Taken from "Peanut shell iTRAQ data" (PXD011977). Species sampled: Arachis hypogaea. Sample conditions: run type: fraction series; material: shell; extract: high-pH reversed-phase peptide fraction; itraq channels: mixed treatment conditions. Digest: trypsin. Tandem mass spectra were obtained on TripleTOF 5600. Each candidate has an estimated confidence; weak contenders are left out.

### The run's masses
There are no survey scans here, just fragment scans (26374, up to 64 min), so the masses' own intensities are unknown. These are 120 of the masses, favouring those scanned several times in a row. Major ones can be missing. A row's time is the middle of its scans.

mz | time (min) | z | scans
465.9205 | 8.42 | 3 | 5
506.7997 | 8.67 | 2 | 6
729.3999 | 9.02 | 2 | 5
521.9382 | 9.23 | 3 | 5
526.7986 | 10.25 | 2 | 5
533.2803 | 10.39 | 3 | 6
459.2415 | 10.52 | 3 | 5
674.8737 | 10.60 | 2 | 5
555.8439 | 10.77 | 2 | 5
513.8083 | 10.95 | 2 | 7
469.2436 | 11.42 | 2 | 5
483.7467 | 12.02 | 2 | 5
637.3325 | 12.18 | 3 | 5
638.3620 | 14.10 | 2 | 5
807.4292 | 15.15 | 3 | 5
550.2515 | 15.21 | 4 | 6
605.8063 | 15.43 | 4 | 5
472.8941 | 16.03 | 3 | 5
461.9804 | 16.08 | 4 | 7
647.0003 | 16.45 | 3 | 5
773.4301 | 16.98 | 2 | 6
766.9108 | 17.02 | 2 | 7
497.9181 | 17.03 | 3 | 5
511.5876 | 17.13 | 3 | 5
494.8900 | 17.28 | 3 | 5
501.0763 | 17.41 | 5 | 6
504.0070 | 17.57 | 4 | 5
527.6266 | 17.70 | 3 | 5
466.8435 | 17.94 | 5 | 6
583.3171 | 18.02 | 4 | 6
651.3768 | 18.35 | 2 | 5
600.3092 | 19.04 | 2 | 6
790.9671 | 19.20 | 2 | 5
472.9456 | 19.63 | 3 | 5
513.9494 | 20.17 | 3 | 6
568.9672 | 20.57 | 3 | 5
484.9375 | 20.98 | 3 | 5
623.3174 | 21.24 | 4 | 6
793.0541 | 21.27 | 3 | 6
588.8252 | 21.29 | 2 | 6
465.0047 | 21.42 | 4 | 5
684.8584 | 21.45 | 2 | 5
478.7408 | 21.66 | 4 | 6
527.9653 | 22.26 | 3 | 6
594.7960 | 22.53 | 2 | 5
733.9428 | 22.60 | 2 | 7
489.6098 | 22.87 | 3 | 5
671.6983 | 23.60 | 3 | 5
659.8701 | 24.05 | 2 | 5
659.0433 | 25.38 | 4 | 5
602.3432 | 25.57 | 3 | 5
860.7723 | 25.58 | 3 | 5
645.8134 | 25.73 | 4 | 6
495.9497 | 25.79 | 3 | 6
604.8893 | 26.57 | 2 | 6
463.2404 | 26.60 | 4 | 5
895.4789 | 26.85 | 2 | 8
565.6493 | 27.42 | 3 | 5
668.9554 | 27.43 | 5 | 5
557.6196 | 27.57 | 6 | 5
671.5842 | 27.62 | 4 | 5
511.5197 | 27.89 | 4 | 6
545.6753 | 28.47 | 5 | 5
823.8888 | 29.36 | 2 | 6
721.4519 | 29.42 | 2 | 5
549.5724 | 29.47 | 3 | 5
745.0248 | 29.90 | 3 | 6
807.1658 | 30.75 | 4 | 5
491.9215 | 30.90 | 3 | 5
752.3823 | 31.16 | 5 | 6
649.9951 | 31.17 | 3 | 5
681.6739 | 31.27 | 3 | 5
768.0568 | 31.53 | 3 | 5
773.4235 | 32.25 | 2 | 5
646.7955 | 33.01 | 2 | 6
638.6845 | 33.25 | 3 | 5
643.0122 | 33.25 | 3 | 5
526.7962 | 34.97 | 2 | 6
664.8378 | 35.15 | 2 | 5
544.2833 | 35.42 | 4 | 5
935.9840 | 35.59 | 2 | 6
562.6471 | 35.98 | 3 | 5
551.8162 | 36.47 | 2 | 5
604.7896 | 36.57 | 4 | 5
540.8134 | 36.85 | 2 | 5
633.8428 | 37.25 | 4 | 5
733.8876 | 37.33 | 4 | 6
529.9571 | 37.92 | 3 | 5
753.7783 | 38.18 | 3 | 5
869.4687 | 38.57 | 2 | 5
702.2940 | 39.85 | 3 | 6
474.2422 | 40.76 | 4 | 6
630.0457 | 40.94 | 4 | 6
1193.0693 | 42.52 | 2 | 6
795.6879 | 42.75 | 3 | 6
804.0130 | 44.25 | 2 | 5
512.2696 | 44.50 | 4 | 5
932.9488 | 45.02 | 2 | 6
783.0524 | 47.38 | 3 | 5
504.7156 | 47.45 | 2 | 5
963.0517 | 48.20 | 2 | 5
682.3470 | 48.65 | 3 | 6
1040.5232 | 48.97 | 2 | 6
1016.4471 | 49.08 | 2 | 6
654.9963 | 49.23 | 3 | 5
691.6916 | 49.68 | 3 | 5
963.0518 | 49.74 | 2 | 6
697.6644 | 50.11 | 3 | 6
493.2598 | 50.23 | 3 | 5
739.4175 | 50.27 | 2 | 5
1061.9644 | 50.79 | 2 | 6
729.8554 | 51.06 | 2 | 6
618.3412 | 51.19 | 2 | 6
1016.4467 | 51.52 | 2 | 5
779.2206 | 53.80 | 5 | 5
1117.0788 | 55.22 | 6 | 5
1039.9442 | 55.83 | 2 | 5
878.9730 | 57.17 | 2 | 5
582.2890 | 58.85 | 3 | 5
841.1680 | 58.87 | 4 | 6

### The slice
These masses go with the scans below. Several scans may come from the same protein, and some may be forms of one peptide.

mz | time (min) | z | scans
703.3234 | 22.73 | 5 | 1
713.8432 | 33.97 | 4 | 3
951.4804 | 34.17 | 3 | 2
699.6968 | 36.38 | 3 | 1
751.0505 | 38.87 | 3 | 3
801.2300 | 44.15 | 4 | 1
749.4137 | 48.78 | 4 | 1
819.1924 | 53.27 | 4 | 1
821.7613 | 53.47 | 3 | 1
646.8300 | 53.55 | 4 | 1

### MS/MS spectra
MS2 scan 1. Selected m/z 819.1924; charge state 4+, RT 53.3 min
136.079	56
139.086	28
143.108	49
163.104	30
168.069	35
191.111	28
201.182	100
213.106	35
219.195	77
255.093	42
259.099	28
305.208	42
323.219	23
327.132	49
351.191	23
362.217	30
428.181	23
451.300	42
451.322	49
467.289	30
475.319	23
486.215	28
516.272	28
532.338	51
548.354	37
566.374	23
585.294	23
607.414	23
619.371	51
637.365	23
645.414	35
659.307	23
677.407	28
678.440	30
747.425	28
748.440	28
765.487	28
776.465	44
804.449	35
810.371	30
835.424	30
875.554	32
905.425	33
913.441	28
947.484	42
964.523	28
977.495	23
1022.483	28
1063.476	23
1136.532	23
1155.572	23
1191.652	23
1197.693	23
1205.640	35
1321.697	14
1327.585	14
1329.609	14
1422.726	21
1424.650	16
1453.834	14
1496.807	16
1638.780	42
Ion assignments:
| m/z | ion |
|---|---|
| 451.322 | y1 |
| 607.414 | y3 |
| 678.440 | y4 |
| 1197.693 | y8 |
| 1496.807 | y11 |
| 532.338 | b2 |
| 645.414 | b3 |
| 776.465 | b4 |
| 1205.640 | b9 |
| 136.079 | imm. Y |
Match: (itraq8)-NIIMVGESGLFTPNDIAYVQEAGVK(itraq8)
Estimated confidence: fairly high
Protein: indole-3-glycerol-phosphate synthase (Ahy_A07g031739, A0A445C4X7)

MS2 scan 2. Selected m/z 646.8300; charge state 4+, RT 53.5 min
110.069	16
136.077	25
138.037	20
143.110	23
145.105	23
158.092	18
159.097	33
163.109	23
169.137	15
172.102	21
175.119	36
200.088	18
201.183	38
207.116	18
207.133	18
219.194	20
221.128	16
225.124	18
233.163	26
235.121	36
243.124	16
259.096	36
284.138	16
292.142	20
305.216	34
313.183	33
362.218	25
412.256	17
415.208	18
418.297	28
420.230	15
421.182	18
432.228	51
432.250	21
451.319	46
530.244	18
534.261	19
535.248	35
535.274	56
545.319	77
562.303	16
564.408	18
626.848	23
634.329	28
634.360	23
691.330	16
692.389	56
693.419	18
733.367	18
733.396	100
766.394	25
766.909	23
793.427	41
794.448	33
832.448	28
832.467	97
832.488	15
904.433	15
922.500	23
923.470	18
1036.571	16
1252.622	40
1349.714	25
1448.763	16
Ion assignments:
| m/z | ion |
|---|---|
| 175.119 | y1 |
| 432.228 | y3 |
| 545.319 | y4 |
| 692.389 | y5 |
| 793.427 | y6 |
| 535.274 | b2 |
| 634.329 | b3 |
| 733.396 | b4 |
| 832.467 | b5 |
| 562.303 | b8 2+ |
| 1349.714 | b10 |
| 1448.763 | b11 |
| 158.092 | y1-NH3 |
| 415.208 | y3-NH3 |
| 766.394 | b12-H2O 2+ |
| 421.182 | internal-PHGE |
| 110.069 | imm. H |
Match: (itraq8)-DDVVVPHGEPVTLETFLAWR
Estimated confidence: high
Protein: RWD domain-containing protein (DS421_19g640860, A0A6B9V3T5)

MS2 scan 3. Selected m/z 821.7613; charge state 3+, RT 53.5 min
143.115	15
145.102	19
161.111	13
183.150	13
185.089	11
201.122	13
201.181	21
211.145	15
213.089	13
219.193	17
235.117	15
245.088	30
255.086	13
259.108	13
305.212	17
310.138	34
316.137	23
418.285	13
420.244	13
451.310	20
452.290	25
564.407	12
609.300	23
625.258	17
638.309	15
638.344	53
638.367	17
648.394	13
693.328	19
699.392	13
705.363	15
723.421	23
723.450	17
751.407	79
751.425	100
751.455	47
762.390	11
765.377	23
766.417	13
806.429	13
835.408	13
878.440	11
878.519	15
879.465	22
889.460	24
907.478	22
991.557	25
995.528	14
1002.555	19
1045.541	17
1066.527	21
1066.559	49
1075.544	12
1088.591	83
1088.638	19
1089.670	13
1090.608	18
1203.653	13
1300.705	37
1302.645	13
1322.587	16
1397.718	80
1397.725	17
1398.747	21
Ion assignments:
| m/z | ion |
|---|---|
| 609.300 | y5 |
| 765.377 | y7 |
| 991.557 | y9 |
| 1088.591 | y10 |
| 1203.653 | y11 |
| 1300.705 | y12 |
| 1397.725 | y13 |
| 638.344 | b3 |
| 751.425 | b4 |
| 995.528 | b6 |
| 1066.559 | b7 |
| 1002.555 | b7-CH4SO |
| 310.138 | internal-PPD |
| 305.212 | whole tag |
Match: (itraq8)-FEGIPM(ox)APPDPILGVSEAFR
Estimated confidence: high
Protein: Aspartate aminotransferase (Ahy_A06g030505, A0A445CWF5)

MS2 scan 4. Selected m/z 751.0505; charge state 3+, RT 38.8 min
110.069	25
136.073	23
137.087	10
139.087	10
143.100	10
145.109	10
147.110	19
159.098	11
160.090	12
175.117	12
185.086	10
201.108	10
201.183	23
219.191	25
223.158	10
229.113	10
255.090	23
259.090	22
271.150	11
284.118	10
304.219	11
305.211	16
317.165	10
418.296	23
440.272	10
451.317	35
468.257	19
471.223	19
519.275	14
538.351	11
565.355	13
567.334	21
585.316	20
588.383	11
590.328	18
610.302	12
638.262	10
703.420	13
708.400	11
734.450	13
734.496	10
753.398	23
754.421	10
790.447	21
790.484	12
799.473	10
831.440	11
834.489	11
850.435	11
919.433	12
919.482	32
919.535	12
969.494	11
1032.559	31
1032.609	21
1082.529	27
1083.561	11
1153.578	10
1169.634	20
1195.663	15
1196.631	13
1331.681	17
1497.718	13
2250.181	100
Ion assignments:
| m/z | ion |
|---|---|
| 175.117 | y1 |
| 590.328 | y6 |
| 703.420 | y7 |
| 790.447 | y8 |
| 919.482 | y9 |
| 1032.559 | y10 |
| 1169.634 | y11 |
| 585.316 | y11 2+ |
| 567.334 | b2 |
| 753.398 | b4 |
| 1082.529 | b7 |
| 610.302 | b8 2+ |
| 831.440 | b12 2+ |
| 110.069 | imm. H |
| 136.073 | imm. Y |
| 305.211 | whole tag |
Match: (itraq8)-YVGEPMTHLESIASSAVR
Estimated confidence: high
Protein: Pyruvate kinase (Ahy_A02g005572, A0A445E7K7)

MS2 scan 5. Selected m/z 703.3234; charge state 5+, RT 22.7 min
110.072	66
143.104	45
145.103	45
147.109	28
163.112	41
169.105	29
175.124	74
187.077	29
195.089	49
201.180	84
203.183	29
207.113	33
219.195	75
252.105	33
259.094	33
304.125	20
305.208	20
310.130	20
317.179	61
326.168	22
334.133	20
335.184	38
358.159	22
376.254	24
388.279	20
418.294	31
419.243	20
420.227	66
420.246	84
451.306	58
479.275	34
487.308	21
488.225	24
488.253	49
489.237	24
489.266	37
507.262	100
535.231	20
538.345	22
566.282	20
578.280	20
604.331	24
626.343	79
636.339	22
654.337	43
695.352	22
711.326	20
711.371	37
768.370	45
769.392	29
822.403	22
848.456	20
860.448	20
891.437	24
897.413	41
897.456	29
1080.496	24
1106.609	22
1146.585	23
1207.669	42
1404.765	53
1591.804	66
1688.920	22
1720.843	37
Ion assignments:
| m/z | ion |
|---|---|
| 488.253 | y4 |
| 1106.609 | y6 |
| 1207.669 | y7 |
| 604.331 | y7 2+ |
| 1591.804 | y11 |
| 860.448 | y13 2+ |
| 420.246 | b1 |
| 507.262 | b2 |
| 654.337 | b3 |
| 711.371 | b4 |
| 768.370 | b5 |
| 897.413 | b6 |
| 489.266 | b2-H2O |
| 636.339 | b3-H2O |
| 1080.496 | b8-H2O |
| 479.275 | a2 |
| 626.343 | a3 |
| 110.072 | imm. H |
Match: (itraq8)-DSFGGENSFADPAGHGAPDGDTWK(itraq8)PSER
Estimated confidence: fairly high
Protein: Hyaluronan/mRNA-binding protein domain-containing protein (Ahy_B09g099458, A0A444XTS4)

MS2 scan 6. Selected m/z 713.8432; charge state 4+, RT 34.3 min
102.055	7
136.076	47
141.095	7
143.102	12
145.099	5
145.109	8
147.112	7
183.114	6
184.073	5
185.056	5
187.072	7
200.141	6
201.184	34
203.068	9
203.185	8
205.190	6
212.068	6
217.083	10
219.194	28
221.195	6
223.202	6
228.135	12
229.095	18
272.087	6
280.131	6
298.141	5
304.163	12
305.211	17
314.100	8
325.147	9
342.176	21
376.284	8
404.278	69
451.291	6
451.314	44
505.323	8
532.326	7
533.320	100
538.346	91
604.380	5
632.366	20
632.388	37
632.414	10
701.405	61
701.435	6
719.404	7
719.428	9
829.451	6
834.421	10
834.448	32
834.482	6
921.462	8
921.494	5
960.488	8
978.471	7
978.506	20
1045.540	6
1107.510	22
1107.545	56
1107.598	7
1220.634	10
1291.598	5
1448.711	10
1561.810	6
Ion assignments:
| m/z | ion |
|---|---|
| 451.314 | y1 |
| 538.346 | y2 |
| 701.405 | y3 |
| 1045.540 | y6 |
| 1291.598 | y8 |
| 404.278 | b1 |
| 533.320 | b2 |
| 632.388 | b3 |
| 719.428 | b4 |
| 834.448 | b5 |
| 921.494 | b6 |
| 978.506 | b7 |
| 1107.545 | b8 |
| 1220.634 | b9 |
| 1448.711 | b11 |
| 1561.810 | b12 |
| 960.488 | b7-H2O |
| 376.284 | a1 |
| 505.323 | a2 |
| 187.072 | internal-GE |
| 217.083 | internal-SE |
| 228.135 | internal-LN |
| 342.176 | internal-LNN |
| 102.055 | imm. E |
| 136.076 | imm. Y |
| 305.211 | whole tag |
Match: (itraq8)-VEVSDSGELNNLMDSEQYSK(itraq8)
Estimated confidence: high
Protein: Glycine cleavage system H protein (Ahy_A04g020187, A0A445DHE6)

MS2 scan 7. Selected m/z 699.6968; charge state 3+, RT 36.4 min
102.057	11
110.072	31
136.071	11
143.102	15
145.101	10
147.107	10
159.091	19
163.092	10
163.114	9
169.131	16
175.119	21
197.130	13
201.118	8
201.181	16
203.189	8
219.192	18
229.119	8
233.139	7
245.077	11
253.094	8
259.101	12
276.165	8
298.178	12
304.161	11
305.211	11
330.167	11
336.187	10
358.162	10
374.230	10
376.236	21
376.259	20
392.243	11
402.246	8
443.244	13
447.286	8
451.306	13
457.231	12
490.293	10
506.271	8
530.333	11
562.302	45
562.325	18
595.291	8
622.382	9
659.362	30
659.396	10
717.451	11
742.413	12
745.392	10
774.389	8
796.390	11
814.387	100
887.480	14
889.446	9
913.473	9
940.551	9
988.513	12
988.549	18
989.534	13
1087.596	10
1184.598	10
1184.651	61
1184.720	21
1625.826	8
Ion assignments:
| m/z | ion |
|---|---|
| 175.119 | y1 |
| 304.161 | y2 |
| 530.333 | y4 |
| 659.362 | y5 |
| 774.389 | y6 |
| 887.480 | y7 |
| 988.513 | y8 |
| 1087.596 | y9 |
| 1184.651 | y10 |
| 447.286 | b2 |
| 814.387 | b5 |
| 913.473 | b6 |
| 457.231 | b6 2+ |
| 796.390 | b5-H2O |
| 330.167 | internal-TLD |
| 358.162 | internal-LDE |
| 110.072 | imm. H |
| 305.211 | whole tag |
Match: (itraq8)-AADHDVPVTLDEIIER
Estimated confidence: high
Protein: Phosphoribosylaminoimidazole-succinocarboxamide synthase, chloroplastic (Ahy_B01g055939, A0A445AXK9)

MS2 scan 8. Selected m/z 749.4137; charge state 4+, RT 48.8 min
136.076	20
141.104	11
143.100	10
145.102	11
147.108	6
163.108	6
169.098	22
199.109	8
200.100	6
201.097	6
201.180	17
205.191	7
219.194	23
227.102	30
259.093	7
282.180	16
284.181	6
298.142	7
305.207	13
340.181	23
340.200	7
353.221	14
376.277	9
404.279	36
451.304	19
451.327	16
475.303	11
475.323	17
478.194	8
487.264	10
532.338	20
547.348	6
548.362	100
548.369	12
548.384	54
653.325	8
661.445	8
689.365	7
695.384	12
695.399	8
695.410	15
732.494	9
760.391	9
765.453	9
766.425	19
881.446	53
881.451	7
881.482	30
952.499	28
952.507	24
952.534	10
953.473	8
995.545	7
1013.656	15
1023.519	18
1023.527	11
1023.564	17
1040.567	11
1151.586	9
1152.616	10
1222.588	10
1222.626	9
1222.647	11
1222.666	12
Ion assignments:
| m/z | ion |
|---|---|
| 451.327 | y1 |
| 548.369 | y2 |
| 661.445 | y3 |
| 732.494 | y4 |
| 1013.656 | y7 |
| 404.279 | b1 |
| 475.323 | b2 |
| 532.338 | b3 |
| 695.399 | b4 |
| 766.425 | b5 |
| 881.482 | b6 |
| 952.507 | b7 |
| 1023.527 | b8 |
| 1151.586 | b9 |
| 1222.647 | b10 |
| 765.453 | y12-NH3 2+ |
| 995.545 | a8 |
| 282.180 | internal-PAL |
| 136.076 | imm. Y |
Match: (itraq8)-VAGYADAAQAPELFTTAPALAIPK(itraq8)
Estimated confidence: high
Protein: Acetoacetyl-coenzyme A thiolase (ACAT, A0A0R4UZT6)

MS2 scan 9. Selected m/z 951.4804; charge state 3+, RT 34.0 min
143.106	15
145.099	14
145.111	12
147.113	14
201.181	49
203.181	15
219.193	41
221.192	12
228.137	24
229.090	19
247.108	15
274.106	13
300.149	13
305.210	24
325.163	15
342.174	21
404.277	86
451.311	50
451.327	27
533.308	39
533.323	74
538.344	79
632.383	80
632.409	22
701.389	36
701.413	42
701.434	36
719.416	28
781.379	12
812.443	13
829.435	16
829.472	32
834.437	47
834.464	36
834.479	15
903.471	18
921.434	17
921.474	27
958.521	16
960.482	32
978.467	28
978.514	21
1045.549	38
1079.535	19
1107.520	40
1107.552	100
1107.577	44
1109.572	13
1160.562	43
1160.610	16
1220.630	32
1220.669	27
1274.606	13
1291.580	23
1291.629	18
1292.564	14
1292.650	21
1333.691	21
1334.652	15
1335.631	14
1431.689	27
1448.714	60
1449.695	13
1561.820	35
Same neutral mass as scan 6, in a different charge state and at about the same time. Recurring here: that scan's b8, b9, b11, b12, y1, y2, y3 and y6.
Ion assignments:
| m/z | ion |
|---|---|
| 451.311 | y1 |
| 538.344 | y2 |
| 701.413 | y3 |
| 829.472 | y4 |
| 958.521 | y5 |
| 1045.549 | y6 |
| 1160.562 | y7 |
| 1291.629 | y8 |
| 404.277 | b1 |
| 533.323 | b2 |
| 632.383 | b3 |
| 719.416 | b4 |
| 834.464 | b5 |
| 921.474 | b6 |
| 978.514 | b7 |
| 1107.552 | b8 |
| 1220.630 | b9 |
| 1334.652 | b10 |
| 1448.714 | b11 |
| 1561.820 | b12 |
| 812.443 | y4-NH3 |
| 1274.606 | y8-NH3 |
| 903.471 | b6-H2O |
| 960.482 | b7-H2O |
| 1431.689 | b11-NH3 |
| 342.174 | internal-LNN |
| 305.210 | whole tag |
Match: (itraq8)-VEVSDSGELNNLMDSEQYSK(itraq8)
Estimated confidence: high
Protein: Glycine cleavage system H protein (Ahy_A04g020187, A0A445DHE6)

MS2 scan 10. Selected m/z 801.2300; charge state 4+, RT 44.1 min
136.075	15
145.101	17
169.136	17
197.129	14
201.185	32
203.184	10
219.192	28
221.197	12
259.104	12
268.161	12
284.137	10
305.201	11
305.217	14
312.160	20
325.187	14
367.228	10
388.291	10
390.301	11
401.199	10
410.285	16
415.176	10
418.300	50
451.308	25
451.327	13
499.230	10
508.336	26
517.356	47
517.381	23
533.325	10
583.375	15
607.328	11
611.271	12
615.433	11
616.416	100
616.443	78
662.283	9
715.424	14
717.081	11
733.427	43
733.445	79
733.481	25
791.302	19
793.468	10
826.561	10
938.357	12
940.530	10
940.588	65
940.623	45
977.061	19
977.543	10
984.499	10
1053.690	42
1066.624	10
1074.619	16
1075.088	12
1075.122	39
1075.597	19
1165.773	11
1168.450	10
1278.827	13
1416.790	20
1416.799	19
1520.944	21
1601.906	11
Ion assignments:
| m/z | ion |
|---|---|
| 451.327 | y1 |
| 508.336 | y2 |
| 733.445 | y4 |
| 367.228 | y4 2+ |
| 1165.773 | y5 |
| 583.375 | y5 2+ |
| 1278.827 | y6 |
| 1520.944 | y8 |
| 977.061 | y12 2+ |
| 1075.122 | y14 2+ |
| 717.081 | y14 3+ |
| 418.300 | b1 |
| 517.356 | b2 |
| 616.443 | b3 |
| 826.561 | b5 |
| 940.623 | b7 |
| 1053.690 | b8 |
| 1066.624 | y14-NH3 2+ |
| 390.301 | a1 |
| 197.129 | internal-VP |
| 325.187 | internal-PLGG |
Match: (itraq8)-IVVPLGGIPVDTSELELK(itraq8)PQGK(itraq8)
Estimated confidence: high
Protein: Synaptotagmin (Ahy_A02g005277, A0A445E687)

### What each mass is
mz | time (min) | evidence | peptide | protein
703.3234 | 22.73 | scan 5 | (itraq8)-DSFGGENSFADPAGHGAPDGDTWK(itraq8)PSER | Hyaluronan/mRNA-binding protein domain-containing protein (A0A444XTS4)
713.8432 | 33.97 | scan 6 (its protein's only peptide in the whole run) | (itraq8)-VEVSDSGELNNLMDSEQYSK(itraq8) | Glycine cleavage system H protein (A0A445DHE6) (rests on one peptide)
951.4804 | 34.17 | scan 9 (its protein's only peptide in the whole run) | (itraq8)-VEVSDSGELNNLMDSEQYSK(itraq8) | Glycine cleavage system H protein (A0A445DHE6) (rests on one peptide)
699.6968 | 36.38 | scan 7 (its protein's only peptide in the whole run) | (itraq8)-AADHDVPVTLDEIIER | Phosphoribosylaminoimidazole-succinocarboxamide synthase, chloroplastic (A0A445AXK9) (rests on one peptide)
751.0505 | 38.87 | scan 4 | (itraq8)-YVGEPMTHLESIASSAVR | Pyruvate kinase (A0A445E7K7)
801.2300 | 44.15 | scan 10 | (itraq8)-IVVPLGGIPVDTSELELK(itraq8)PQGK(itraq8) | Synaptotagmin (A0A445E687)
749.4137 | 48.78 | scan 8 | (itraq8)-VAGYADAAQAPELFTTAPALAIPK(itraq8) | ACAT
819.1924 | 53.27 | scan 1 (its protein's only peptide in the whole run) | (itraq8)-NIIMVGESGLFTPNDIAYVQEAGVK(itraq8) | indole-3-glycerol-phosphate synthase (A0A445C4X7) (rests on one peptide)
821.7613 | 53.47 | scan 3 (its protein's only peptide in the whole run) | (itraq8)-FEGIPM(ox)APPDPILGVSEAFR | Aspartate aminotransferase (A0A445CWF5) (rests on one peptide)
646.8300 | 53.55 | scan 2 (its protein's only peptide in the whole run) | (itraq8)-DDVVVPHGEPVTLETFLAWR | RWD domain-containing protein (A0A6B9V3T5) (rests on one peptide)